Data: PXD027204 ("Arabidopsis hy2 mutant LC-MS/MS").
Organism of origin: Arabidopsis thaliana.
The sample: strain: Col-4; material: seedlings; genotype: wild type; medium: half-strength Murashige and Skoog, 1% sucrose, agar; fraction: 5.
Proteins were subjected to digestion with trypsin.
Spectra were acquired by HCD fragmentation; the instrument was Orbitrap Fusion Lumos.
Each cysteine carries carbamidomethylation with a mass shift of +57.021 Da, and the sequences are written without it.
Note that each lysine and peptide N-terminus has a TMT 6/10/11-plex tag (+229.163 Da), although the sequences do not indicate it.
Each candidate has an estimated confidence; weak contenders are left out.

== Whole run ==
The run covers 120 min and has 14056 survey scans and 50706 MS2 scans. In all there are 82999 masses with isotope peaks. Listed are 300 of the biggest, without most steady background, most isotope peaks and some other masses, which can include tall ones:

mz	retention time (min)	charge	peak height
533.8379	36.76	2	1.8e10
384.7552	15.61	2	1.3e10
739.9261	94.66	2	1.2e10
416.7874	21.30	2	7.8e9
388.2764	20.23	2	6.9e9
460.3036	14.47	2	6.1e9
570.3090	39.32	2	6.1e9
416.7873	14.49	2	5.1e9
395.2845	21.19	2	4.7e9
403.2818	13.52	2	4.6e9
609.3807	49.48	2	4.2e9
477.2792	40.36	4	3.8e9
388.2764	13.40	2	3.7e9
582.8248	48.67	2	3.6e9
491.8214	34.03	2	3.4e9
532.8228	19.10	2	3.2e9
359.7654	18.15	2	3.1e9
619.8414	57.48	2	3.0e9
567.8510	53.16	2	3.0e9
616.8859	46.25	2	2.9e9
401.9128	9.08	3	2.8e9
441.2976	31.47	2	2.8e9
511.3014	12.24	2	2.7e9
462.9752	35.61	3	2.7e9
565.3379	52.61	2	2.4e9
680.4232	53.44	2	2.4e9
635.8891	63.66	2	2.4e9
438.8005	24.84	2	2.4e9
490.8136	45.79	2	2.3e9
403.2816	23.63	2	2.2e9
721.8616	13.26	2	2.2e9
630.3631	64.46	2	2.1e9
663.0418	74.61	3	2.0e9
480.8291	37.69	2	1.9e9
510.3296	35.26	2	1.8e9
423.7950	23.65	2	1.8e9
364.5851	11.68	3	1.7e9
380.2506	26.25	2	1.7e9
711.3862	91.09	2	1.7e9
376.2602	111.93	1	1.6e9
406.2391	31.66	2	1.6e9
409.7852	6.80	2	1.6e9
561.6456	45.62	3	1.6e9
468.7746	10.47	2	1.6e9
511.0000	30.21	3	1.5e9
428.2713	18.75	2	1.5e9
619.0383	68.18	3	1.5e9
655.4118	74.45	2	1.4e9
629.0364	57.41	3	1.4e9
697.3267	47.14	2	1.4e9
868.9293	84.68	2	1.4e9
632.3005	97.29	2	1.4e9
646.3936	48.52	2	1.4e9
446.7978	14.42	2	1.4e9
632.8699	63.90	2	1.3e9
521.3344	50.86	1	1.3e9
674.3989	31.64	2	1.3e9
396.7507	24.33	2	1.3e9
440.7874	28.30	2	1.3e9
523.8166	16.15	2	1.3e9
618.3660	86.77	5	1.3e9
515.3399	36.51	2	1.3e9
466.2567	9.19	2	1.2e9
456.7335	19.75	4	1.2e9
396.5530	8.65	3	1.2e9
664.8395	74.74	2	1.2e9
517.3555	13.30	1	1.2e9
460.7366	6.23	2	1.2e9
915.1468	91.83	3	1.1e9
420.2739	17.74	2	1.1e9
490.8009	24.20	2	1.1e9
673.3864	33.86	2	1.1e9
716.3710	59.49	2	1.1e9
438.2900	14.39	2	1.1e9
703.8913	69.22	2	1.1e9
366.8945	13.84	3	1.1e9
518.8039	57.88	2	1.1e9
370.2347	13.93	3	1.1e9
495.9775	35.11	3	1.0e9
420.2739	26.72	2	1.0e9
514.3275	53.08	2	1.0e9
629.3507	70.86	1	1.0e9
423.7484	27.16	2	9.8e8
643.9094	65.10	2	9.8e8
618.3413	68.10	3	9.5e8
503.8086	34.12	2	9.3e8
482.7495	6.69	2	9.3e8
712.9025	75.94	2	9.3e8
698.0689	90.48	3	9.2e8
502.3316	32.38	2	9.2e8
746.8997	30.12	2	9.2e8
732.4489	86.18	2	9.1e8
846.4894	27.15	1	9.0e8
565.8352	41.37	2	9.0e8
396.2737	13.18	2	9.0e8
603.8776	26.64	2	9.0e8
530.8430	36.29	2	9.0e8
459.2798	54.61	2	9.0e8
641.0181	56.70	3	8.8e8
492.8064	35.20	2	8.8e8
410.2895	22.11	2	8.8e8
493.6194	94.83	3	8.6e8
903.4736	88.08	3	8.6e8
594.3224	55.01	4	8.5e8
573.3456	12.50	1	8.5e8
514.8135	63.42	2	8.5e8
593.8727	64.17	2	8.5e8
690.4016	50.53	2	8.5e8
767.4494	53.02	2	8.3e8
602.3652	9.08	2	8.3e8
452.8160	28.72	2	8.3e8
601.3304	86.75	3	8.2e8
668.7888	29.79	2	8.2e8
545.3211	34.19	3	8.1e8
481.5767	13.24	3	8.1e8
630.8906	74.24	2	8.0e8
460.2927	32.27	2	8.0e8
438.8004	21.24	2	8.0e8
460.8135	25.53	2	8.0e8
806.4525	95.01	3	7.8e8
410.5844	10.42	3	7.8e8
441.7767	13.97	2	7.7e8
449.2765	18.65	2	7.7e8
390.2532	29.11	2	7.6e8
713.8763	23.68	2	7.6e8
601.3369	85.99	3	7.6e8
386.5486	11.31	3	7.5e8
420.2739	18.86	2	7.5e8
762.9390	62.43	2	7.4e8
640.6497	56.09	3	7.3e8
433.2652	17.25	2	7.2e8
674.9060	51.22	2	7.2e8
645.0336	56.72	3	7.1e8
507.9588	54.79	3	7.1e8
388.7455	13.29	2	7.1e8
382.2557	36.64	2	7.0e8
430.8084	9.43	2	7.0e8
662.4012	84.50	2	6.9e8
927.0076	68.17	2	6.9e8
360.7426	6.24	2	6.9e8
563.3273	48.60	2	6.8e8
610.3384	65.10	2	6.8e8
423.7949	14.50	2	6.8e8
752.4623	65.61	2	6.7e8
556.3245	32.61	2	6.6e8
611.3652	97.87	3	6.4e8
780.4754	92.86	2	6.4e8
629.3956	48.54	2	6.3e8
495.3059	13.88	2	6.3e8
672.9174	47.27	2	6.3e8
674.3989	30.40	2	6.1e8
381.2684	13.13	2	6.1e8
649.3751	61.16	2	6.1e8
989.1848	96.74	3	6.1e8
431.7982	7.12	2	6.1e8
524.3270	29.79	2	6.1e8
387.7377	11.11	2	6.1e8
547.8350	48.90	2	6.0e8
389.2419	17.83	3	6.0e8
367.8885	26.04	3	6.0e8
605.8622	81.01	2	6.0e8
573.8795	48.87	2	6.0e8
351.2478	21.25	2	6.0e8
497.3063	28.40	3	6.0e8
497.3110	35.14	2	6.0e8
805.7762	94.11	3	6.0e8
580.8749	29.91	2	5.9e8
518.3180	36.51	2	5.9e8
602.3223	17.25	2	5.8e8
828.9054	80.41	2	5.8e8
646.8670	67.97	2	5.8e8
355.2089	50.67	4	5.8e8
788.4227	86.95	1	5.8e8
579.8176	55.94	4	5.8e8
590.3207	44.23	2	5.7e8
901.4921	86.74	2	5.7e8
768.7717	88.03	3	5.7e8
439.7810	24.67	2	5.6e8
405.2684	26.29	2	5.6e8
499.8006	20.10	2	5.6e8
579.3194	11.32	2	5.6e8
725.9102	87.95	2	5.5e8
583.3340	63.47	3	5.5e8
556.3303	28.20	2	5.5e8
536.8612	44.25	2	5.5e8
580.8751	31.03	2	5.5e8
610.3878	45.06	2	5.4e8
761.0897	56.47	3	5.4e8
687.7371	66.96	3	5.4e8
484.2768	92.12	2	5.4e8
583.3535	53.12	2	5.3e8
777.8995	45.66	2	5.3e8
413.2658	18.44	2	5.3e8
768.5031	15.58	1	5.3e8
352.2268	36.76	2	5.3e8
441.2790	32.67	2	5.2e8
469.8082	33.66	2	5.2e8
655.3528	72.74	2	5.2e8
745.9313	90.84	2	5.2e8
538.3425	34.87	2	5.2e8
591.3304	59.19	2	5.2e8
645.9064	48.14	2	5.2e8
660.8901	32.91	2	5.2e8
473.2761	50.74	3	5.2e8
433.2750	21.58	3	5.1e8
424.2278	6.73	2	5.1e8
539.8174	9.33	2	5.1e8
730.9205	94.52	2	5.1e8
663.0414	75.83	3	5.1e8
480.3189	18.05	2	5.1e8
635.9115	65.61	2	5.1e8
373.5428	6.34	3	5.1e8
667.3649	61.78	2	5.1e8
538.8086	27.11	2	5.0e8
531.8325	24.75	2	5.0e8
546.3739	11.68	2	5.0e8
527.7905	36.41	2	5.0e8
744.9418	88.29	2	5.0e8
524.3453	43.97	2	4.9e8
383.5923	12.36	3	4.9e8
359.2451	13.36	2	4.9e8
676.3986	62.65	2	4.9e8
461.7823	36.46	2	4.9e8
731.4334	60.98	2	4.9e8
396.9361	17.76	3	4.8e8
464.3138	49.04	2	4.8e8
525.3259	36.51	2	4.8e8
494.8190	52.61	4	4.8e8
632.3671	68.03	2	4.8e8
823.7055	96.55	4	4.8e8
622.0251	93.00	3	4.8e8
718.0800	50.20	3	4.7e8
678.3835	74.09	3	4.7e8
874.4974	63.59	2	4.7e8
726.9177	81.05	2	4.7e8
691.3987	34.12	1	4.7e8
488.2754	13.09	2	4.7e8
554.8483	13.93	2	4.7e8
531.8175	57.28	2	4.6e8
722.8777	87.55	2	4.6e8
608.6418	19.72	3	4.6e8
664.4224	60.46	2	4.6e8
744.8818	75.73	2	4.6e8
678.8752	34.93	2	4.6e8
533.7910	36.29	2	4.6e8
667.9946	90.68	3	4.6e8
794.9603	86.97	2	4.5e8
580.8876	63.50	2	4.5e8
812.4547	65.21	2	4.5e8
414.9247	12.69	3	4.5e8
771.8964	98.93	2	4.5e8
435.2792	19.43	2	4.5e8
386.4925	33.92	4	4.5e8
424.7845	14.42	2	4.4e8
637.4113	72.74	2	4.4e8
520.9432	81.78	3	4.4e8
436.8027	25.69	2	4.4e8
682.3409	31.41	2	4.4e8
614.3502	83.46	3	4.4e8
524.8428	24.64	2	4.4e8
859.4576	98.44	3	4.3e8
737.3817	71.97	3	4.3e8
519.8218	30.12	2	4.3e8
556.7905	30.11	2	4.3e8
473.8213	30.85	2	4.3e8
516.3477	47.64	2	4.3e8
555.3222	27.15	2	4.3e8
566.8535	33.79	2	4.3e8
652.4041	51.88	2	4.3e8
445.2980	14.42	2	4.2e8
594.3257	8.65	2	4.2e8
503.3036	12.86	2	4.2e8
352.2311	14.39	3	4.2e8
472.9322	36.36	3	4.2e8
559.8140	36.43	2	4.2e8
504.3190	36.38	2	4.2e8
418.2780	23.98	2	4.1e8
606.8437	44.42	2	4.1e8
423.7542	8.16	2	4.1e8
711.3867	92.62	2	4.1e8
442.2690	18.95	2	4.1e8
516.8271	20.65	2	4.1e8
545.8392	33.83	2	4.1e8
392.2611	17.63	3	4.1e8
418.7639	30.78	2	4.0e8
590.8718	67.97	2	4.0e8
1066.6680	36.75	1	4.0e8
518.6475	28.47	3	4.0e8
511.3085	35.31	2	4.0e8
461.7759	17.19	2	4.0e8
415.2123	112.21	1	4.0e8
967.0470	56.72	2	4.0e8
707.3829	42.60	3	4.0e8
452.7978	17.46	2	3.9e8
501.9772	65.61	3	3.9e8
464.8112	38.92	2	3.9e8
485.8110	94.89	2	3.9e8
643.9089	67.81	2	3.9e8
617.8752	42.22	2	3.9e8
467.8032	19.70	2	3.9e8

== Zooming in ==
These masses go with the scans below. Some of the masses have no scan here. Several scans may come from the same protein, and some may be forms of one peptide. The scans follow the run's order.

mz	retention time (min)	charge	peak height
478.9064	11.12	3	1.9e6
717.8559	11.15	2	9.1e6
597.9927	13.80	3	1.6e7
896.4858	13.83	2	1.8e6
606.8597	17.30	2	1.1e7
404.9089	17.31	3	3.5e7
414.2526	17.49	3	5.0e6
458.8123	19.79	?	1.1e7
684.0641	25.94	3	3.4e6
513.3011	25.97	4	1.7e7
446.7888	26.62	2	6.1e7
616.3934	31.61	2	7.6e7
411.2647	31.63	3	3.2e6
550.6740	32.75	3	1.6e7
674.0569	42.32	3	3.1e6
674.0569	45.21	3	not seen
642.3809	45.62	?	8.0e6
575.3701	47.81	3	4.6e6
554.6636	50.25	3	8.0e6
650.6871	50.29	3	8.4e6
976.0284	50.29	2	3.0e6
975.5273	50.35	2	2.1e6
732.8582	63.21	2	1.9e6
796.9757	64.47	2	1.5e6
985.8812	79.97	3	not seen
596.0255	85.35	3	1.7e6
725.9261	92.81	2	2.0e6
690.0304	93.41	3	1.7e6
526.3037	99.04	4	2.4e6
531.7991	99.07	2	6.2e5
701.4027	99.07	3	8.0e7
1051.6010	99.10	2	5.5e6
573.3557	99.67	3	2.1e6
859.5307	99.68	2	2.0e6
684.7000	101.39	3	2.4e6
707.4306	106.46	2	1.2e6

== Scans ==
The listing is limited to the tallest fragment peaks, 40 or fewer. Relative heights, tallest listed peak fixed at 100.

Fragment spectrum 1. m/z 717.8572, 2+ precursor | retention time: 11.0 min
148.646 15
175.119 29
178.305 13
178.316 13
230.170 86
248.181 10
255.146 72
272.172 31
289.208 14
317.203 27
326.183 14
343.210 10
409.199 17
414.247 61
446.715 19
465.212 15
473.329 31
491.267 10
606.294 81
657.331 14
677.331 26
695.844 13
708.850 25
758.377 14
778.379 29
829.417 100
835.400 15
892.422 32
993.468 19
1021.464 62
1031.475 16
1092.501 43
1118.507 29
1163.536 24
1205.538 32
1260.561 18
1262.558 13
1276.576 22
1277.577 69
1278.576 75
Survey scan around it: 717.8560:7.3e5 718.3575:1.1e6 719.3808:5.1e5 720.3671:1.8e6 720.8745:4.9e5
Candidates:
1. SSSDATGGEAAPR (near certain)
Source protein: Protein WVD2-like 4 (WDL4, Q9SJ62)
What each peak is: y9 = 829.417; intact tag = 230.170; b4 = 606.294; y2-17 = 255.146; b9 = 1021.464; y4 = 414.247; b10 = 1092.501; b8 = 892.422; y2 = 272.172; y12 = 1118.507; b6 = 778.379; y1 = 175.119; b1 = 317.203; b5 = 677.331; prec-18^2 = 708.850; b11 = 1163.536; a9 = 993.468; y11 = 1031.475; b7 = 835.400; y8 = 758.377; a1 = 289.208; y3-17 = 326.183; y7 = 657.331; b3 = 491.267; y3 = 343.210

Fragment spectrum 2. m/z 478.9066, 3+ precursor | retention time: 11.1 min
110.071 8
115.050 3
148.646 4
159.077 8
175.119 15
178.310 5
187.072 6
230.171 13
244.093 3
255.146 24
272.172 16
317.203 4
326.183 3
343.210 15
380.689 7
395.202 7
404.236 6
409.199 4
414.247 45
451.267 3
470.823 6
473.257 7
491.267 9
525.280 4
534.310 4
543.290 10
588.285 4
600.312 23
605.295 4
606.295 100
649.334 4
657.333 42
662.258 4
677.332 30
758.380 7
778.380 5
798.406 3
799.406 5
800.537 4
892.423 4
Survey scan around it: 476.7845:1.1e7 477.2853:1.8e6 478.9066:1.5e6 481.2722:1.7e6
The same neutral mass as scan 1, in a different charge state and at about the same time. Shared peaks include that scan's b6, b8, y1, y2, y3, y4, y7 and y8.
Candidates:
1. SSSDATGGEAAPR (near certain)
Source protein: Protein WVD2-like 4 (WDL4, Q9SJ62)
What each peak is: b4 = 606.295; y4 = 414.247; y7 = 657.333; b5 = 677.332; y2-17 = 255.146; y6 = 600.312; y2 = 272.172; y3 = 343.210; y1 = 175.119; intact tag = 230.171; y5 = 543.290; b3 = 491.267; int. TG = 159.077; b3-18 = 473.257; y8 = 758.380; b2 = 404.236; int. DA = 187.072; b6 = 778.380; b4-18 = 588.285; b1 = 317.203; b8 = 892.423; y5-18 = 525.280; a5 = 649.334; int. GG = 115.050; y3-17 = 326.183; int. GGE = 244.093

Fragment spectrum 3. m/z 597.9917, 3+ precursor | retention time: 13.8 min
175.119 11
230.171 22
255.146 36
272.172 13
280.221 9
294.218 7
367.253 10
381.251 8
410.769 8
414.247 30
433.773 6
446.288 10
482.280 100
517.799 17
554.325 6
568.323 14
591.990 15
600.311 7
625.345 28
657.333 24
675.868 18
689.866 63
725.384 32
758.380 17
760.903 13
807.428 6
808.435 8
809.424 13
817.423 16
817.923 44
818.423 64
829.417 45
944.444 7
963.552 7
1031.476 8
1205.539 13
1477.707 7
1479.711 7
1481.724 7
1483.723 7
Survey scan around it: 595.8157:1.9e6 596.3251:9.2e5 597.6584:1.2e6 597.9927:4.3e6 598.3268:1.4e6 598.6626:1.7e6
Relative to scan 1, this peptide measures about 357.25 Da heavier. The peaks in common include scan 1's y1, y2, y4, y7, y8, y9 and y11. Shifted by that mass: that scan's b4 to 963.552 (b5 here).
Candidates:
1. KSSSDATGGEAAPR (near certain)
Source protein: Protein WVD2-like 4 (WDL4, Q9SJ62)
What each peak is: b5^2 = 482.280; b10^2 = 689.866; y9 = 829.417; y2-17 = 255.146; b11^2 = 725.384; y4 = 414.247; b9^2 = 625.345; y7 = 657.333; intact tag = 230.171; y8 = 758.380; b6^2 = 517.799; prec-18^3 = 591.990; b7^2 = 568.323; y2 = 272.172; b12^2 = 760.903; y13 = 1205.539; b13^2 = 809.424; y1 = 175.119; b3^2 = 381.251; y11 = 1031.476; y6 = 600.311; b1^2 = 294.218; y10 = 944.444; b5 = 963.552

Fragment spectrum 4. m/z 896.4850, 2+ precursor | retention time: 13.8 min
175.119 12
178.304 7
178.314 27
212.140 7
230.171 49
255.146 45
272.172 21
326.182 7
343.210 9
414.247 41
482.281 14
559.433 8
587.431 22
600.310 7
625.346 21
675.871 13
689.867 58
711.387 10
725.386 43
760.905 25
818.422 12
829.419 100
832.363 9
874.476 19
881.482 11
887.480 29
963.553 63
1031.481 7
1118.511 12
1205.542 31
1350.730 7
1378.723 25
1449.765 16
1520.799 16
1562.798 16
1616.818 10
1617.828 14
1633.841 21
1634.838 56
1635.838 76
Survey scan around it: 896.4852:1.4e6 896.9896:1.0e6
Same neutral mass as scan 3, at another charge and at about the same time. The peaks in common include that scan's b12^2, y1, y2, y4, y6, y9, y11 and y13.
Candidates:
1. KSSSDATGGEAAPR (near certain)
Source protein: Protein WVD2-like 4 (WDL4, Q9SJ62)
What each peak is: y9 = 829.419; b5 = 963.553; b10^2 = 689.867; intact tag = 230.171; y2-17 = 255.146; b11^2 = 725.386; y4 = 414.247; y13 = 1205.542; prec-18^2 = 887.480; b10 = 1378.723; b12^2 = 760.905; b1 = 587.431; b9^2 = 625.346; y2 = 272.172; b11 = 1449.765; b12 = 1520.799; y1 = 175.119; y12 = 1118.511; y3 = 343.210; a1 = 559.433; a10 = 1350.730; y3-17 = 326.182; y11 = 1031.481; y6 = 600.310

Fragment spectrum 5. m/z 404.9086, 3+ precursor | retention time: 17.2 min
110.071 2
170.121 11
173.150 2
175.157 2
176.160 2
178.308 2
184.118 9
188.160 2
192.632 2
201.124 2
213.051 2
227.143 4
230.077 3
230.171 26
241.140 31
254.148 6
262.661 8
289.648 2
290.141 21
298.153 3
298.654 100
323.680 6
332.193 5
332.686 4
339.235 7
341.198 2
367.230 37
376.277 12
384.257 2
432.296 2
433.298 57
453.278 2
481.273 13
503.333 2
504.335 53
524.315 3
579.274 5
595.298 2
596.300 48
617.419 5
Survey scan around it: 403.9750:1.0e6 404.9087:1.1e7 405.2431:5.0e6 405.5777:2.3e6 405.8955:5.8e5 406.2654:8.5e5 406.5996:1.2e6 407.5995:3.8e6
Candidates:
1. HNDLAGK (near certain)
Source protein: Hydroxymethylglutaryl-CoA synthase (HMGS, P54873)
What each peak is: b3^2 = 298.654; y2 = 433.298; y3 = 504.335; b3 = 596.300; b1 = 367.230; b2^2 = 241.140; intact tag = 230.171; b3-17^2 = 290.141; b2 = 481.273; y1 = 376.277; b1^2 = 184.118; a1 = 339.235; b3-17 = 579.274; y4 = 617.419; int. ND = 230.077; b3-18^2 = 289.648; immonium H = 110.071; a2 = 453.278

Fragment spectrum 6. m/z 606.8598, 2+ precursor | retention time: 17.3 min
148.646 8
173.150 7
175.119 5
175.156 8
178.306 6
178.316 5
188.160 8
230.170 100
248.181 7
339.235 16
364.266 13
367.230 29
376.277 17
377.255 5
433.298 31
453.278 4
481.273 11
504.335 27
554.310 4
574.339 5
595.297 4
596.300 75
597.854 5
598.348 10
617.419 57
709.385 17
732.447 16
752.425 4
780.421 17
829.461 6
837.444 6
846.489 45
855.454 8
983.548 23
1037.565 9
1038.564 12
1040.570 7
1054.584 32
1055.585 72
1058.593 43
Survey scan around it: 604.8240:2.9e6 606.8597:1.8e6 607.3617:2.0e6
Same neutral mass as scan 5, in a different charge state and at about the same time. Recurring here: that scan's b1, b2, b3, y1, y2, y3 and y4.
Candidates:
1. HNDLAGK (near certain)
Source protein: Hydroxymethylglutaryl-CoA synthase (HMGS, P54873)
What each peak is: intact tag = 230.170; b3 = 596.300; y4 = 617.419; y6 = 846.489; y2 = 433.298; b1 = 367.230; y3 = 504.335; b5 = 780.421; y1 = 376.277; b4 = 709.385; y5 = 732.447; a1 = 339.235; b2 = 481.273; prec-17^2 = 598.348; b6 = 837.444; y6-17 = 829.461; prec-18^2 = 597.854; a5 = 752.425; a2 = 453.278

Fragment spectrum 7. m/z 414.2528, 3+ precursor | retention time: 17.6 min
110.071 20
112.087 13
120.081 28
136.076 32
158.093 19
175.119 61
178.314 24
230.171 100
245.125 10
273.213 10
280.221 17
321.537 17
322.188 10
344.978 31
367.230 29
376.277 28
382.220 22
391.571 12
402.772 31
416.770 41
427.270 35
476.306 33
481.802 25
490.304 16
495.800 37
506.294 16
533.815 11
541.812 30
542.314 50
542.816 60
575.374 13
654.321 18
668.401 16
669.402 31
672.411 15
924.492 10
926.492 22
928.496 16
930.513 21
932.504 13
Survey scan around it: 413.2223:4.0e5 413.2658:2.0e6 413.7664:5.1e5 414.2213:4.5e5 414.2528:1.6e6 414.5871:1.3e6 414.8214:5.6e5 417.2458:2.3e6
Candidates:
1. KSGTFSR (likely)
Source protein: Protein WVD2-like 4 (WDL4, Q9SJ62), if the peptide is right
What each peak is: intact tag = 230.171; y1 = 175.119; b4^2 = 416.770; immonium F = 120.081; y1-17 = 158.093; y6 = 654.321; b5^2 = 490.304; immonium R-17 = 112.087; b6^2 = 533.815; y2-17 = 245.125

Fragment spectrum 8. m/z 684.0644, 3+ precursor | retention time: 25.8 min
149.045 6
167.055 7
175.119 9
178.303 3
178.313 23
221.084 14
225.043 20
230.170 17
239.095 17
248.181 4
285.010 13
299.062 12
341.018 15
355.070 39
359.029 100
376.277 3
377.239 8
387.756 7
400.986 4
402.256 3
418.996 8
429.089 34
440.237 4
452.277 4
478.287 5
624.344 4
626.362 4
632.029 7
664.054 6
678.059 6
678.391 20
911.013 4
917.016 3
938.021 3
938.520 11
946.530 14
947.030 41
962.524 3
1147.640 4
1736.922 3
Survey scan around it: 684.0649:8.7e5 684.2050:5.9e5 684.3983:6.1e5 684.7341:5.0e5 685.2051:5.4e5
Candidates:
1. SKESQEEEIKR (very likely)
Source protein: Protein WVD2-like 4 (WDL4, Q9SJ62)
What each peak is: prec-17^3 = 678.391; intact tag = 230.170; y1 = 175.119; y4^2 = 387.756; prec-18^3 = 678.059; y5^2 = 452.277; y8^2 = 624.344; b6 = 1147.640; b3^2 = 402.256

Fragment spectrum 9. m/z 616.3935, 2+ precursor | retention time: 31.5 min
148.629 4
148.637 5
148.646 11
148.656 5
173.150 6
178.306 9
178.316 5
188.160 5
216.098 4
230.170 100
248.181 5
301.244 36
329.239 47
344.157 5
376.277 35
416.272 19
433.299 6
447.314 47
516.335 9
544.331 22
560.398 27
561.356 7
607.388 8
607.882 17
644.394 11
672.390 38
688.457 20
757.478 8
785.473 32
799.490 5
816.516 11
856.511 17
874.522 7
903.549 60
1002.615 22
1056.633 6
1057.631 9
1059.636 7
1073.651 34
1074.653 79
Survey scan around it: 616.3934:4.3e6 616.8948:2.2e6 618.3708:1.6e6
Candidates:
1. VSQQIAK (near certain)
Source protein: Hydroxymethylglutaryl-CoA synthase (HMGS, P54873)
What each peak is: intact tag = 230.170; y6 = 903.549; y2 = 447.314; b1 = 329.239; b4 = 672.390; a1 = 301.244; y1 = 376.277; b5 = 785.473; y3 = 560.398; b3 = 544.331; y4 = 688.457; b2 = 416.272; b6 = 856.511; prec-17^2 = 607.882; y5 = 816.516; a4 = 644.394; a3 = 516.335; a5 = 757.478; prec-18^2 = 607.388; y5-17 = 799.490; int. SQQ = 344.157; int. SQ = 216.098

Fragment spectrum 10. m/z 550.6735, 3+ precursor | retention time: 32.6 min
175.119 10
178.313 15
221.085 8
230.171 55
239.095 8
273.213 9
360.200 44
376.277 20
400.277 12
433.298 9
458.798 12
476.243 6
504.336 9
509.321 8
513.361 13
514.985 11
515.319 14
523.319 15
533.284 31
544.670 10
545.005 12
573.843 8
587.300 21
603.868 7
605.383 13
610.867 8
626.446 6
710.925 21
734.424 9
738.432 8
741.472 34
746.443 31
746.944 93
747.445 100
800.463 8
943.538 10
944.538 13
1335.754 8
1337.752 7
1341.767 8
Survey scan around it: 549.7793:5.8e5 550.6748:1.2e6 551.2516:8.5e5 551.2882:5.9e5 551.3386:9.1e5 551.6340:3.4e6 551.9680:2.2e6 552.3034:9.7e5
Candidates:
1. SIKEETAGK (near certain)
Source protein: Protein WVD2-like 4 (WDL4, Q9SJ62)
What each peak is: intact tag = 230.171; y1 = 376.277; b5^2 = 523.319; y4 = 605.383; prec-18^3 13C = 545.005; b4^2 = 458.798; prec-18^3 = 544.670; y2 = 433.298; y5 = 734.424; y3 = 504.336; b6^2 = 573.843; y7^2 = 610.867

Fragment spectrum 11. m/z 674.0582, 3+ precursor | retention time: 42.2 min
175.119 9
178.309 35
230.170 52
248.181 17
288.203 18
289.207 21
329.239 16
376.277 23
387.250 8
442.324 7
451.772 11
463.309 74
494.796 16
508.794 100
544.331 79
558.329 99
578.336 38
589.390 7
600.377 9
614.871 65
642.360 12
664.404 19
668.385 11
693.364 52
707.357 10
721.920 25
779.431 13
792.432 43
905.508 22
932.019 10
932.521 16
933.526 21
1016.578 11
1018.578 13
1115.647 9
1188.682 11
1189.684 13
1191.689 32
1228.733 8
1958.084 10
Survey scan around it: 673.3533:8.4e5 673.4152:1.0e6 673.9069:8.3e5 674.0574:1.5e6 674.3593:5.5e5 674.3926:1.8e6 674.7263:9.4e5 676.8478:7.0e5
Candidates:
1. KGEENVIVDN[Deamidated]SK (near certain)
Source protein: Protein WVD2-like 4 (WDL4, Q9SJ62)
What each peak is: b5^2 = 508.794; b6^2 = 558.329; y2 = 463.309; b7^2 = 614.871; intact tag = 230.170; y4 = 693.364; y5 = 792.432; y3 = 578.336; b9^2 = 721.920; y1 = 376.277; y6 = 905.508; b8^2 = 664.404; b10^2 = 779.431; b5 = 1016.578; b4^2 = 451.772; prec-17^3 = 668.385; b6 = 1115.647; b7 = 1228.733; b3^2 = 387.250

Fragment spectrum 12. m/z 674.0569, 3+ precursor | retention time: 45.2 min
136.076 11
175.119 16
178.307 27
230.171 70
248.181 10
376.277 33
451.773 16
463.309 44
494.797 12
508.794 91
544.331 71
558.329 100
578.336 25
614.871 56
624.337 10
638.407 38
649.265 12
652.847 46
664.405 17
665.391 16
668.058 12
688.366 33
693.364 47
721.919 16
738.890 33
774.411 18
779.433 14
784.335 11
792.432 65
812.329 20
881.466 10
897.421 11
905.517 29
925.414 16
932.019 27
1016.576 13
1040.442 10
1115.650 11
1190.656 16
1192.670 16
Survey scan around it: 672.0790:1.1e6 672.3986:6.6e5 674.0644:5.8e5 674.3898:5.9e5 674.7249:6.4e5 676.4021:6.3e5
The same precursor as scan 11, but 3 min later. The peaks in common include that scan's b9^2, b10^2, y1, y2, y3, y4, y5 and y6.
Candidates:
1. KGEENVIVDN[Deamidated]SK (near certain)
Source protein: Protein WVD2-like 4 (WDL4, Q9SJ62)
What each peak is: b6^2 = 558.329; b5^2 = 508.794; intact tag = 230.171; y5 = 792.432; b7^2 = 614.871; y4 = 693.364; y2 = 463.309; y1 = 376.277; y6 = 905.517; y3 = 578.336; b8^2 = 664.405; b4^2 = 451.773; b9^2 = 721.919; b10^2 = 779.433; b5 = 1016.576; prec-18^3 = 668.058; b6 = 1115.650; y9^2 = 624.337

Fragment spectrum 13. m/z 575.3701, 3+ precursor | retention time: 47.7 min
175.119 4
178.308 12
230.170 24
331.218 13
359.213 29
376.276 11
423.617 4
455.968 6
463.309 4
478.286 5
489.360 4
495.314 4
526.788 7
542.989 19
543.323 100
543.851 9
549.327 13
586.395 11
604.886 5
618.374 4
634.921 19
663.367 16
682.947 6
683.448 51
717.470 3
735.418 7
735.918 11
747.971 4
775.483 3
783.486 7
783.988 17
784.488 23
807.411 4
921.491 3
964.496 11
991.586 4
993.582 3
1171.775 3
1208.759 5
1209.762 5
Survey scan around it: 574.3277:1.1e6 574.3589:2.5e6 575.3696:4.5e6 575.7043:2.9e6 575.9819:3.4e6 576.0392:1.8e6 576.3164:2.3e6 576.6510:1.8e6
Candidates:
1. EPPPKVELK (near certain)
Source protein: Protein WVD2-like 4 (WDL4, Q9SJ62)
What each peak is: y8^2 = 683.448; b1 = 359.213; intact tag = 230.170; y7^2 = 634.921; a1 = 331.218; y6^2 = 586.395; y1 = 376.276; y8^3 = 455.968; b7^2 = 618.374; y7^3 = 423.617; b5-18^2 = 495.314; y2 = 489.360; y4 = 717.470; y6 = 1171.775

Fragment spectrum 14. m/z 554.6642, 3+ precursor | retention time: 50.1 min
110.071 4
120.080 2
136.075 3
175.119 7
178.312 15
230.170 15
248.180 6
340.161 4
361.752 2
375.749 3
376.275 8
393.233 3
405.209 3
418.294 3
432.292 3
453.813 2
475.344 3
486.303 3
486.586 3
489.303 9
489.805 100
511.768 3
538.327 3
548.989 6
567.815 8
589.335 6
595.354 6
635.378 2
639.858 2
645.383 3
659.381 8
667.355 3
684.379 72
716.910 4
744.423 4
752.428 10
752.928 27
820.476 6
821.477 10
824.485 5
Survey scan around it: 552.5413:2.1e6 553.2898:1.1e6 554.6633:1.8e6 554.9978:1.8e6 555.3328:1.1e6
Candidates:
1. YKIDPNQIGR (near certain)
Source protein: Hydroxymethylglutaryl-CoA synthase (HMGS, P54873)
What each peak is: b4^2 = 489.805; y6 = 684.379; intact tag = 230.170; b7^2 = 659.381; y1 = 175.119; b6^2 = 595.354; prec-17^3 = 548.989; int. PNQ = 340.161; b5^2 = 538.327; immonium Y = 136.075; b2^2 = 375.749; b3^2 = 432.292; b1 = 393.233; y6-17 = 667.355; y9^2 = 635.378

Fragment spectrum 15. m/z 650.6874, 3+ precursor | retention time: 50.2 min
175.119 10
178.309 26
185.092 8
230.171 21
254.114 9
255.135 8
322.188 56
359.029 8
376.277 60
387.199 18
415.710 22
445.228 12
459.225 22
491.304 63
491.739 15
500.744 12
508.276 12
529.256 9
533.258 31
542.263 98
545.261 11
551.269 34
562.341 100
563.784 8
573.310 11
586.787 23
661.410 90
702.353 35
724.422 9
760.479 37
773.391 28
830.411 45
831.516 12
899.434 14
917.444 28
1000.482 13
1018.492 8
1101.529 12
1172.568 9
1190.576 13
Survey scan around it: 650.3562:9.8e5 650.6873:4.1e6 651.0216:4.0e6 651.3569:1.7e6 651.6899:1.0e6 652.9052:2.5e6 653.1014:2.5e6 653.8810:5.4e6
Candidates:
1. DVEEAGSTTAVVADK (near certain)
Source protein: Protein WVD2-like 4 (WDL4, Q9SJ62)
What each peak is: y3 = 562.341; y4 = 661.410; y2 = 491.304; y1 = 376.277; b6 = 830.411; y5 = 760.479; b4 = 702.353; b7 = 917.444; b5 = 773.391; intact tag = 230.171; b7-18 = 899.434; b10 = 1190.576; b8-18 = 1000.482; b9-18 = 1101.529; y6 = 831.516; b3 = 573.310; b10-18 = 1172.568; b8 = 1018.492

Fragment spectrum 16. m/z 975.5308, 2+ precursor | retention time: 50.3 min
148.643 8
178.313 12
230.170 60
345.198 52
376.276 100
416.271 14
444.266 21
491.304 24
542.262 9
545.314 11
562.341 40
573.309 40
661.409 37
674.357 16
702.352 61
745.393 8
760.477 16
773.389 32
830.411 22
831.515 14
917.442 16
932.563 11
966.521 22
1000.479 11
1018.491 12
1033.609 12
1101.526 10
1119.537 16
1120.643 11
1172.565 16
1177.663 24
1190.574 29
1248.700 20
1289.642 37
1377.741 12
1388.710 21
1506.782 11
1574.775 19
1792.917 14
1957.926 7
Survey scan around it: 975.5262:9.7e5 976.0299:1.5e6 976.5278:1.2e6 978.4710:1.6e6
Same neutral mass as scan 15, in a different charge state and at about the same time. Recurring here: that scan's b8, b10, y1, y2, y3, y4, y5 and y6.
Candidates:
1. DVEEAGSTTAVVADK (near certain)
Source protein: Protein WVD2-like 4 (WDL4, Q9SJ62)
What each peak is: y1 = 376.276; b4 = 702.352; intact tag = 230.170; b1 = 345.198; b3 = 573.309; y3 = 562.341; b11 = 1289.642; y4 = 661.409; b5 = 773.389; b10 = 1190.574; y10 = 1177.663; y2 = 491.304; prec-18^2 = 966.521; b6 = 830.411; b2 = 444.266; b12 = 1388.710; y11 = 1248.700; b14 = 1574.775; a4 = 674.357; b7 = 917.442; y5 = 760.477; b9 = 1119.537; b10-18 = 1172.565; a2 = 416.271; y6 = 831.515; b8 = 1018.491; y12 = 1377.741; y8 = 1033.609; a3 = 545.314; y13 = 1506.782; y7 = 932.563; y9 = 1120.643; b8-18 = 1000.479; b9-18 = 1101.526; a5 = 745.393

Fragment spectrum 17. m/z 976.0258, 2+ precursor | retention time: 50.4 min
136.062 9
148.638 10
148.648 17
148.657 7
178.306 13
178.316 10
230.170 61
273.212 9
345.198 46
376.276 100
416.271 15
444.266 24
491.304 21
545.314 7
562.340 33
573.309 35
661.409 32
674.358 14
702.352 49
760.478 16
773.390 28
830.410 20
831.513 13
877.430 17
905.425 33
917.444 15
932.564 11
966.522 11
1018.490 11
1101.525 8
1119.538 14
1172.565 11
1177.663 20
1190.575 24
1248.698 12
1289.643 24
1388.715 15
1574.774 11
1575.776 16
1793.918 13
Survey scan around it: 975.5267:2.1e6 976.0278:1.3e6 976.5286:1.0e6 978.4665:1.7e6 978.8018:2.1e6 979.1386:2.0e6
Candidates:
1. DVEEAGSTTAVVADK picked at isotope +1 (near certain)
Source protein: Protein WVD2-like 4 (WDL4, Q9SJ62)
What each peak is: y1 = 376.276; intact tag = 230.170; b4 = 702.352; b1 = 345.198; b3 = 573.309; y3 = 562.340; y4 = 661.409; b5 = 773.390; b11 = 1289.643; b10 = 1190.575; b2 = 444.266; y2 = 491.304; b6 = 830.410; y10 = 1177.663; y5 = 760.478; b14 13C = 1575.776; a2 = 416.271; b12 = 1388.715; b7 = 917.444; a4 = 674.358; b9 = 1119.538; y6 = 831.513; y11 = 1248.698; prec-18^2 = 966.522; b14 = 1574.774; b10-18 = 1172.565; y7 = 932.564; b8 = 1018.490; b9-18 = 1101.525; a3 = 545.314

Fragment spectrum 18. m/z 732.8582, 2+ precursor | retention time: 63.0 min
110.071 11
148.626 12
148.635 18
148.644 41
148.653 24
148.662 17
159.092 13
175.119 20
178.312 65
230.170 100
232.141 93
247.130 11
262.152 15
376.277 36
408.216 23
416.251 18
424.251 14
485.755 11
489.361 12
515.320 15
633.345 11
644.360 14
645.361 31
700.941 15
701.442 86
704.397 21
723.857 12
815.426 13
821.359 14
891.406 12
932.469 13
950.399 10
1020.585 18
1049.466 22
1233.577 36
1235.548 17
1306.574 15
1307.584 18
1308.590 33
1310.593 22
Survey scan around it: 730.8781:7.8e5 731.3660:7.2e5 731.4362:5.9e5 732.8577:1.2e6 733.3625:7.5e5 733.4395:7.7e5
Candidates:
1. WVESNSWDGR (near certain)
Source protein: Hydroxymethylglutaryl-CoA synthase (HMGS, P54873)
What each peak is: intact tag = 230.170; y2 = 232.141; b8 = 1233.577; y9 = 1049.466; y1 = 175.119; b1 = 416.251; b2 = 515.320; y7 = 821.359; b3 = 644.360; b6 = 932.469; immonium W = 159.092; prec-18^2 = 723.857; y8 = 950.399

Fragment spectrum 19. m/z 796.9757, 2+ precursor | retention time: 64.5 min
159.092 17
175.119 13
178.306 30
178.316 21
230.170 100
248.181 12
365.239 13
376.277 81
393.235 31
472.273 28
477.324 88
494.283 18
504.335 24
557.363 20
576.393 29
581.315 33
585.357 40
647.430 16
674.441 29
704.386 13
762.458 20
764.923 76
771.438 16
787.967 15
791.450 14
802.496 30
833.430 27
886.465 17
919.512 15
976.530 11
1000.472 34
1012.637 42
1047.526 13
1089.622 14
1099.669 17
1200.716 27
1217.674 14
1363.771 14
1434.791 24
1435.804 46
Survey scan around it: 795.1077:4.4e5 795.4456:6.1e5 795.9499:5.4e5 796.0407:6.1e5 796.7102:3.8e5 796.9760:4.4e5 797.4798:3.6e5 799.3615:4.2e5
Candidates:
1. YTSPIQGLQK (near certain)
Source protein: Probable beta-D-xylosidase 5 (BXL5, Q9LJN4)
What each peak is: intact tag = 230.170; y1 = 376.277; y7 = 1012.637; b3 = 581.315; b1 = 393.235; y5 = 802.496; y4 = 674.441; y9 = 1200.716; y2 = 504.335; b2 = 494.283; y8 = 1099.669; prec-18^2 = 787.967; b6 = 919.512; b5 = 791.450; b9 = 1217.674; b8 = 1089.622; a1 = 365.239; b7 = 976.530

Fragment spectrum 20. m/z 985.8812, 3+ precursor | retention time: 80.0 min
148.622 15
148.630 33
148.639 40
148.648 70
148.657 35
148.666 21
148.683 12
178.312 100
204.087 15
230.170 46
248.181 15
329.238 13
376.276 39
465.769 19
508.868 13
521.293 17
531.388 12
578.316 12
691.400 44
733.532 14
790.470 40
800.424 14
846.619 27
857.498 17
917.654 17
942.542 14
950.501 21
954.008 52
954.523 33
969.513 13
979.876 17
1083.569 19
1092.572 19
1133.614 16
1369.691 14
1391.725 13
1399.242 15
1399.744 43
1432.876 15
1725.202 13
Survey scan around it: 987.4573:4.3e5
Candidates:
1. GAYGIVCAATNSETGEEVAIKK (very likely)
Source protein: Mitogen-activated protein kinase 4 (MPK4, Q39024)
What each peak is: intact tag = 230.170; b5 = 691.400; b6 = 790.470; y1 = 376.276; y3 = 846.619; b7 = 950.501; b9 = 1092.572; y16^2 = 1083.569; y4 = 917.654; prec-18^3 = 979.876; b3 = 521.293; y9 = 1432.876; y2 = 733.532; y5^2 = 508.868; b4 = 578.316

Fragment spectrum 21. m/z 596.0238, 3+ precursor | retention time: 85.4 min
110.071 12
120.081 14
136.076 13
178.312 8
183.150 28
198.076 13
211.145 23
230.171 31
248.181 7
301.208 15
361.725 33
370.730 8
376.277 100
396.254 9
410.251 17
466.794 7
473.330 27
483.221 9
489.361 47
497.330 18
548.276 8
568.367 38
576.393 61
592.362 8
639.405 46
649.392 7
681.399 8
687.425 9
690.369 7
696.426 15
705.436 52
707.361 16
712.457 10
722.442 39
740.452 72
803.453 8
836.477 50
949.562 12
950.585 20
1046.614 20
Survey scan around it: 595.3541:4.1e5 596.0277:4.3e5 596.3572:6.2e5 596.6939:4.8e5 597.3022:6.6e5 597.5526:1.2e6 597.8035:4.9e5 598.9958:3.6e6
Candidates:
1. APVAATPLMESLK (near certain)
Source protein: Uncharacterized protein (At2g37400, A0A5S9X4W7)
What each peak is: y1 = 376.277; b6 = 740.452; y3 = 576.393; y4 = 705.436; y5 = 836.477; y2 = 489.361; b5 = 639.405; b6-18 = 722.442; b4 = 568.367; intact tag = 230.171; int. PL-28 = 183.150; int. PL = 211.145; y7 = 1046.614; b8 = 950.585; b3 = 497.330; b1 = 301.208; y6 = 949.562; a6 = 712.457; y4-18 = 687.425

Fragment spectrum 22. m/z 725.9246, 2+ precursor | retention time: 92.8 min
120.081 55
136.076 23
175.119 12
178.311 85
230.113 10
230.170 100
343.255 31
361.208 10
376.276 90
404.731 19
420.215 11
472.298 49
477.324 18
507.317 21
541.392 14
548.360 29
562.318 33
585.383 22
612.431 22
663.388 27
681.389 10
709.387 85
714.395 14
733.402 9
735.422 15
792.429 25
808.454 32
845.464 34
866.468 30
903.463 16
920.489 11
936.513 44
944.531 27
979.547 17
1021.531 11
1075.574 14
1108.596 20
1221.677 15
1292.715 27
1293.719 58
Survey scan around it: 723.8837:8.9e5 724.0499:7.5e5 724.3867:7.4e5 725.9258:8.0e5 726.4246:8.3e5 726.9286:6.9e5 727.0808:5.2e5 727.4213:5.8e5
Candidates:
1. LEIMEVMK (near certain)
Source protein: Stress-response A/B barrel domain-containing protein DABB1 (DABB1, Q9SYD8)
What each peak is: intact tag = 230.170; y1 = 376.276; b2 = 472.298; b5 = 845.464; b1 = 343.255; y5 = 866.468; b6 = 944.531; b3 = 585.383; y2 = 507.317; y7 = 1108.596; y6 = 979.547; y4 = 735.422; b7 = 1075.574

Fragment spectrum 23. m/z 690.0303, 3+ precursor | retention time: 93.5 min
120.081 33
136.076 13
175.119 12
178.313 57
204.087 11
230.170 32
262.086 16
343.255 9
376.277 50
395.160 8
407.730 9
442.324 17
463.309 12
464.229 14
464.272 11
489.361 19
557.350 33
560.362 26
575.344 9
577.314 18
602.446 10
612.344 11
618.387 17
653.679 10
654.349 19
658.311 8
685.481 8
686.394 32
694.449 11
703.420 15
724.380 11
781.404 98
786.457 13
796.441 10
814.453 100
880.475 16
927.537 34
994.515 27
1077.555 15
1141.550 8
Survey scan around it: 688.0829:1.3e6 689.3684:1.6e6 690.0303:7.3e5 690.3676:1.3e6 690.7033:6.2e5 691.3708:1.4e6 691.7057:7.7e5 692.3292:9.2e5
Candidates:
1. LVDEQIM[Oxidation]NVGFISMAR (near certain)
Source protein: Glutathione S-transferase U5 (GSTU5, P46421)
What each peak is: b5 = 814.453; y7 = 781.404; b6 = 927.537; immonium F = 120.081; b3 = 557.350; b4 = 686.394; intact tag = 230.170; y9 = 994.515; y5 = 577.314; b2 = 442.324; y8 = 880.475; int. M[Oxidation]N = 262.086; y10-64 = 1077.555; y4 = 464.229; a5 = 786.457; y1 = 175.119; y6 = 724.380; b5-18 = 796.441; b1 = 343.255; y10 = 1141.550

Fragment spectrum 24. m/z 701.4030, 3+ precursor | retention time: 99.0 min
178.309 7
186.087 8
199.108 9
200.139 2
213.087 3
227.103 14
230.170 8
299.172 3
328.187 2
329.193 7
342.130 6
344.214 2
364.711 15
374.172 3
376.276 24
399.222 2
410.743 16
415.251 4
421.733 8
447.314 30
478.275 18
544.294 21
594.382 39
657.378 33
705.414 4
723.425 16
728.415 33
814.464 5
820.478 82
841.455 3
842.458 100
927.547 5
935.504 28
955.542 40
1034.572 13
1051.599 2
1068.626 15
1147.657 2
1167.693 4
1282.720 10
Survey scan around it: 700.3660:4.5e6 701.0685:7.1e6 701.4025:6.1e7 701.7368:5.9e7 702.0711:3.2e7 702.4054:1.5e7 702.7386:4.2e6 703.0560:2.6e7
Candidates:
1. NAELANLLVDPEFAK (near certain)
Source protein: 6-phosphogluconate dehydrogenase, decarboxylating 2 (PGD2, Q9FWA3)
What each peak is: b6 = 842.458; y5 = 820.478; b7 = 955.542; y3 = 594.382; b5 = 728.415; b4 = 657.378; y2 = 447.314; y6 = 935.504; y1 = 376.276; b3 = 544.294; y4 = 723.425; y5^2 = 410.743; b8 = 1068.626; int. PE = 227.103; y7 = 1034.572; b10 = 1282.720; int. PE-28 = 199.108; int. AN = 186.087; intact tag = 230.170; int. DPE = 342.130; a7 = 927.547; a6 = 814.464; b9 = 1167.693; y4-18 = 705.414; b2 = 415.251; int. PEF = 374.172; int. LAN = 299.172; int. DP = 213.087; y8 = 1147.657; int. LVD = 328.187; b1 = 344.214; b8-17 = 1051.599

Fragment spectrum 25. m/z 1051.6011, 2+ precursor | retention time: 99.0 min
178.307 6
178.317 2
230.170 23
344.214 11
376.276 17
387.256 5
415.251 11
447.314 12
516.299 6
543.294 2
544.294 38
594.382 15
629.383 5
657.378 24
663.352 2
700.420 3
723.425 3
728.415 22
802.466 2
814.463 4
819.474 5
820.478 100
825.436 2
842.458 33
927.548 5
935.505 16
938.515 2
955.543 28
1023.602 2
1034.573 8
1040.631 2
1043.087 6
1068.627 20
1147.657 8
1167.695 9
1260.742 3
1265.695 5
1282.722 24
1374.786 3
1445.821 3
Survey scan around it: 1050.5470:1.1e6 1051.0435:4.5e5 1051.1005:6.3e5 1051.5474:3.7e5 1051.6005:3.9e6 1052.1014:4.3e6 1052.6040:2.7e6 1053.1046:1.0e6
Same neutral mass as scan 24, at another charge and at about the same time. The peaks in common include scan 24's y1, y2, y3, y4, y5, y6, y7 and y8.
Candidates:
1. NAELANLLVDPEFAK (near certain)
Source protein: 6-phosphogluconate dehydrogenase, decarboxylating 2 (PGD2, Q9FWA3)
What each peak is: y5 = 820.478; b3 = 544.294; b6 = 842.458; b7 = 955.543; b10 = 1282.722; b4 = 657.378; intact tag = 230.170; b5 = 728.415; b8 = 1068.627; y1 = 376.276; y6 = 935.505; y3 = 594.382; y2 = 447.314; b1 = 344.214; b2 = 415.251; b9 = 1167.695; y7 = 1034.573; y8 = 1147.657; a3 = 516.299; prec-17^2 = 1043.087; a7 = 927.548; a2 = 387.256; b10-17 = 1265.695; a4 = 629.383; a6 = 814.463; y9 = 1260.742; y11 = 1445.821; y10 = 1374.786; a5 = 700.420; y4 = 723.425; y5-18 = 802.466; b6-17 = 825.436; b7-17 = 938.515; a8 = 1040.631

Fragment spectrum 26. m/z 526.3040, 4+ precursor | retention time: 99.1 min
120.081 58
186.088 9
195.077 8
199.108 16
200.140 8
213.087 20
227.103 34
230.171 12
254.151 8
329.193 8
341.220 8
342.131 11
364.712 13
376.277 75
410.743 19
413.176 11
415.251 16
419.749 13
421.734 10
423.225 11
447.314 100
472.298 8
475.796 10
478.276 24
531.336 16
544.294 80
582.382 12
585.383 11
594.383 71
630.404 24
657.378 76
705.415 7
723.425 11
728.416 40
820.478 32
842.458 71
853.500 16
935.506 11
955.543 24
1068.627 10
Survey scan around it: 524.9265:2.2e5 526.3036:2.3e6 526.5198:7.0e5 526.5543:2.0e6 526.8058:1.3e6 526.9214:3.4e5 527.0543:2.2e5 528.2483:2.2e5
Same neutral mass as scan 24, in a different charge state and at about the same time. The peaks in common include that scan's b8, y1, y2, y3, y4, y5, y5^2 and y6.
Candidates:
1. NAELANLLVDPEFAK (near certain)
Source protein: 6-phosphogluconate dehydrogenase, decarboxylating 2 (PGD2, Q9FWA3)
What each peak is: y2 = 447.314; b3 = 544.294; b4 = 657.378; y1 = 376.277; y3 = 594.383; b6 = 842.458; immonium F = 120.081; b5 = 728.416; int. PE = 227.103; y5 = 820.478; b7 = 955.543; int. DP = 213.087; y5^2 = 410.743; int. PE-28 = 199.108; b2 = 415.251; intact tag = 230.171; int. DPE = 342.131; y6 = 935.506; y4 = 723.425; b8 = 1068.627; int. AN = 186.088; int. NLL = 341.220; y4-18 = 705.415

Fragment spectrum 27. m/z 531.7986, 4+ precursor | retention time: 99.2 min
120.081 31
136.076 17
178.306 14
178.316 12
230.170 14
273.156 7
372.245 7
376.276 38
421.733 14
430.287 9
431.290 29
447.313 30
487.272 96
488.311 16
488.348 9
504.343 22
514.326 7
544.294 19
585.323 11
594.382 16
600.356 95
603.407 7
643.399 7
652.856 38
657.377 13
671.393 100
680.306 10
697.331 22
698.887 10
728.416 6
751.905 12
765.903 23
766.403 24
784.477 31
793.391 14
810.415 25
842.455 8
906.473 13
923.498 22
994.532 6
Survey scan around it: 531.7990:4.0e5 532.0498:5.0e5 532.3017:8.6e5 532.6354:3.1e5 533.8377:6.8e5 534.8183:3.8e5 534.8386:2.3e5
Against scan 25, this peptide measures about 21.98 Da heavier. Shared peaks include scan 25's b3, b4, b5, b6, y1, y2 and y3.
Candidates:
1. NAELANLLVDPEFAK + a sodium ion in place of a proton (+21.982 Da) (site open) (very likely)
Source protein: 6-phosphogluconate dehydrogenase, decarboxylating 2 (PGD2, Q9FWA3)
What each peak is: y1 = 376.276; immonium F = 120.081; y2 = 447.313; b3 = 544.294; y3 = 594.382; intact tag = 230.170; y5^2 = 421.733; b4 = 657.377; y8^2 = 585.323; y10^2 = 698.887; y2-17 = 430.287; b6 = 842.455; b5 = 728.416

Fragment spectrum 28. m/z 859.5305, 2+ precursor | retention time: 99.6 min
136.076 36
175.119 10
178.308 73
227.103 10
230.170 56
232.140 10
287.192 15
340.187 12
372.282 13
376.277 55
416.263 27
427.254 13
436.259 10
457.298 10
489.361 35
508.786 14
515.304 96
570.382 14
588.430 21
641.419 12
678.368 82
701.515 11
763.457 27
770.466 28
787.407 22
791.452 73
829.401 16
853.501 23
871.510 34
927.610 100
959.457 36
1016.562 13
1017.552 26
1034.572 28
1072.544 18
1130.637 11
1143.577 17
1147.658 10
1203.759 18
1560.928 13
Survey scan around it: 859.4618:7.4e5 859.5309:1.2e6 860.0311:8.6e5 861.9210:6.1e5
Candidates:
1. GLDYIPEIVLK (near certain)
Source protein: Large ribosomal subunit protein uL30z (RPL7A, Q9SAI5)
What each peak is: y6 = 927.610; b3 = 515.304; b4 = 678.368; b5 = 791.452; intact tag = 230.170; y1 = 376.277; immonium Y = 136.076; y2 = 489.361; a5 = 763.457; b7 = 1017.552; y3 = 588.430; y8 = 1203.759; b1 = 287.192; a2 = 372.282; int. IPE = 340.187; b8 = 1130.637; y4 = 701.515; int. PE = 227.103
Probably co-isolated: VQLAETYLSQAALGDANADAIGR (3+, m/z 859.46): y1 = 175.119; y2 = 232.140; y4 = 416.263; b2 = 457.298; b3 = 570.382; b4 = 641.419; b5 = 770.466; y8 = 787.407; b6 = 871.510; y10 = 959.457; b7 = 1034.572; y11 = 1072.544; y12 = 1143.577; b8 = 1147.658

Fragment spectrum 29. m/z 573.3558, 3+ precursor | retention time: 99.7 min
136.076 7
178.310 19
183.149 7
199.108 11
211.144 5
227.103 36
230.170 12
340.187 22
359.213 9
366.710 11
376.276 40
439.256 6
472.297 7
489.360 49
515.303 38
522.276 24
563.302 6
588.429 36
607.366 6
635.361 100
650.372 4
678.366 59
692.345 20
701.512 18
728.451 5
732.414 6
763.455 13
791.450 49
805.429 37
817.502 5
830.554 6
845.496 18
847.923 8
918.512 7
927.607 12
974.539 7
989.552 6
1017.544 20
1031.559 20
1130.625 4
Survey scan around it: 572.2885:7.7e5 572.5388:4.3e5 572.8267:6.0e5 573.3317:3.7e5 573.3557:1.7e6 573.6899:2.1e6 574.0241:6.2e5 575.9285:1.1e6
Same neutral mass as scan 28, at another charge and at about the same time. The peaks in common include scan 28's b5, b7, b8, y1, y2, y3, y4 and y6.
Candidates:
1. GLDYIPEIVLK (near certain)
Source protein: Large ribosomal subunit protein uL30z (RPL7A, Q9SAI5)
What each peak is: b4 = 678.366; b5 = 791.450; y2 = 489.360; y1 = 376.276; b3 = 515.303; y3 = 588.429; int. PE = 227.103; int. IPE = 340.187; b7 = 1017.544; y4 = 701.512; a5 = 763.455; intact tag = 230.170; y6 = 927.607; int. PE-28 = 199.108; int. IP-28 = 183.149; immonium Y = 136.076; y5 = 830.554; a7 = 989.552; int. PEIV = 439.256; int. IP = 211.144; a4 = 650.372; b8 = 1130.625

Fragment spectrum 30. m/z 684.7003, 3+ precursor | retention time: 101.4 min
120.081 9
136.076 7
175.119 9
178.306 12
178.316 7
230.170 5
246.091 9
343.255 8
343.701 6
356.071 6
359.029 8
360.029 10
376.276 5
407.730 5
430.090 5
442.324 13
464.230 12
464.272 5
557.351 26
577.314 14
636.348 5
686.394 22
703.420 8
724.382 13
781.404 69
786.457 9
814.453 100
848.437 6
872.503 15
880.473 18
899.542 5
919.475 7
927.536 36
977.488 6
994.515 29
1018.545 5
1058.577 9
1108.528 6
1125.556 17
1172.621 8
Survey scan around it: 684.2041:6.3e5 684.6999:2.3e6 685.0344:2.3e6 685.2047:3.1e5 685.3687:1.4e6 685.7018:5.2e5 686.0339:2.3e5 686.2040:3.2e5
Against scan 23, the neutral mass is about 15.99 Da lighter. Recurring here: scan 23's b6, y1, y4, y5, y6, y7, y8 and y9. Moved by the same mass: that scan's y10 to 1125.556.
Candidates:
1. LVDEQIMNVGFISMAR (near certain)
Source protein: Glutathione S-transferase U5 (GSTU5, P46421)
What each peak is: b5 = 814.453; y7 = 781.404; b6 = 927.536; y9 = 994.515; b3 = 557.351; b4 = 686.394; y8 = 880.473; y10 = 1125.556; y5 = 577.314; y6 = 724.382; b2 = 442.324; y4 = 464.230; immonium F = 120.081; a5 = 786.457; b7 = 1058.577; y1 = 175.119; int. MN = 246.091; b1 = 343.255; b8 = 1172.621; y9-17 = 977.488; y10-17 = 1108.528; a6 = 899.542; intact tag = 230.170

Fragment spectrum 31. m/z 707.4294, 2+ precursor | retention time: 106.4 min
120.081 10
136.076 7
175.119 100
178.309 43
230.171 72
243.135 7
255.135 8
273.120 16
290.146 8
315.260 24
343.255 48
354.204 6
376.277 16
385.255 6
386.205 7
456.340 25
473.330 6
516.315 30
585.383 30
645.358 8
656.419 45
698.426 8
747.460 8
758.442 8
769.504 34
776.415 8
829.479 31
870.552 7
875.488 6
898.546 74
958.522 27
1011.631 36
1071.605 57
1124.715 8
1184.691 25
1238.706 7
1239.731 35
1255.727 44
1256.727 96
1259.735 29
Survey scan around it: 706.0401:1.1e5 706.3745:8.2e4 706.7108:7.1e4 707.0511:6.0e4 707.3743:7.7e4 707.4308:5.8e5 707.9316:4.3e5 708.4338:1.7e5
Candidates:
1. LLEAIELIDR (near certain)
Source protein: Uncharacterized protein (At2g37400, A0A5S9X4W7)
What each peak is: y1 = 175.119; b6 = 898.546; intact tag = 230.171; y9 = 1071.605; b1 = 343.255; b4 = 656.419; b7 = 1011.631; b9 = 1239.731; b5 = 769.504; y7 = 829.479; b3 = 585.383; y4 = 516.315; y8 = 958.522; b2 = 456.340; a1 = 315.260; y2-17 = 273.120; y2 = 290.146; b8 = 1124.715; y6 = 758.442; y5 = 645.358; prec-18^2 = 698.426; y3-17 = 386.205; int. LE = 243.135; a6 = 870.552

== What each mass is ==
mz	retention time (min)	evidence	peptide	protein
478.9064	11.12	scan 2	SSSDATGGEAAPR	WDL4
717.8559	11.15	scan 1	SSSDATGGEAAPR	WDL4
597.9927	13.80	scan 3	KSSSDATGGEAAPR	WDL4
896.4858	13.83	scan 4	KSSSDATGGEAAPR	WDL4
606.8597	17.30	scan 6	HNDLAGK	HMGS
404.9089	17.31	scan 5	HNDLAGK	HMGS
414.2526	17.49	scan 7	KSGTFSR (uncertain)	WDL4, if the peptide is right
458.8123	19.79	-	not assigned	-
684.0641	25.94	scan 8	SKESQEEEIKR	WDL4
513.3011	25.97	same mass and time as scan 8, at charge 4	SKESQEEEIKR	WDL4
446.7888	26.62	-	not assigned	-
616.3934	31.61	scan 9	VSQQIAK	HMGS
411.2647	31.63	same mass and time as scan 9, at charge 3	VSQQIAK	HMGS
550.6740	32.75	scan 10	SIKEETAGK	WDL4
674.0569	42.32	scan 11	KGEENVIVDN[Deamidated]SK	WDL4
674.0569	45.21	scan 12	KGEENVIVDN[Deamidated]SK	WDL4
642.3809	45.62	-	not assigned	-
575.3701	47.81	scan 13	EPPPKVELK	WDL4
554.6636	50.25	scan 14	YKIDPNQIGR	HMGS
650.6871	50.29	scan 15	DVEEAGSTTAVVADK	WDL4
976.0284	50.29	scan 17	DVEEAGSTTAVVADK picked at isotope +1	WDL4
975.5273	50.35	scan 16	DVEEAGSTTAVVADK	WDL4
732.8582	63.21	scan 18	WVESNSWDGR	HMGS
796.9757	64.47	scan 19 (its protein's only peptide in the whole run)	YTSPIQGLQK	BXL5 (rests on one peptide)
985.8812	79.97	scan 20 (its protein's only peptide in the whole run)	GAYGIVCAATNSETGEEVAIKK	MPK4 (rests on one peptide)
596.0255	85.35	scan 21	APVAATPLMESLK	Uncharacterized protein (A0A5S9X4W7)
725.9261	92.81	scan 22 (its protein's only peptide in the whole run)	LEIMEVMK	DABB1 (rests on one peptide)
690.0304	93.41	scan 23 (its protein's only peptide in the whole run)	LVDEQIM[Oxidation]NVGFISMAR	GSTU5 (rests on one peptide)
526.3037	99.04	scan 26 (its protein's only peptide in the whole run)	NAELANLLVDPEFAK	PGD2 (rests on one peptide)
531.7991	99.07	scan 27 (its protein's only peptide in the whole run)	NAELANLLVDPEFAK and a sodium ion in place of a proton (+21.982 Da), position not fixed by the fragments	PGD2 (rests on one peptide)
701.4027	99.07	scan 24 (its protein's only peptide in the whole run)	NAELANLLVDPEFAK	PGD2 (rests on one peptide)
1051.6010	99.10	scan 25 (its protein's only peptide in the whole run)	NAELANLLVDPEFAK	PGD2 (rests on one peptide)
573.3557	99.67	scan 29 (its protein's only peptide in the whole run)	GLDYIPEIVLK	RPL7A (rests on one peptide)
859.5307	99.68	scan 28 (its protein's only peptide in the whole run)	GLDYIPEIVLK	RPL7A (rests on one peptide)
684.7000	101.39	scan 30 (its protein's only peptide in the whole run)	LVDEQIMNVGFISMAR	GSTU5 (rests on one peptide)
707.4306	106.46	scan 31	LLEAIELIDR	Uncharacterized protein (A0A5S9X4W7)

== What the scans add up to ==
- Scans 1, 2, 3, 4, 8, 10, 11, 12, 13, 15, 16 and 17: 7 peptides of Protein WVD2-like 4 (WDL4, Q9SJ62). These scans cover residues 14-25, 183-206, 282-292, 310-318 and 334-347 of its 432 residues. Scan 7 may belong here too.
- Scans 5, 6, 9, 14 and 18: 4 peptides of Hydroxymethylglutaryl-CoA synthase (HMGS, P54873). These scans cover residues 68-77, 130-139, 301-307 and 344-350 of its 461 residues.
- Scans 21 and 31: 2 peptides of Uncharacterized protein (At2g37400, A0A5S9X4W7). These scans cover residues 92-104 and 146-155 of its 333 residues.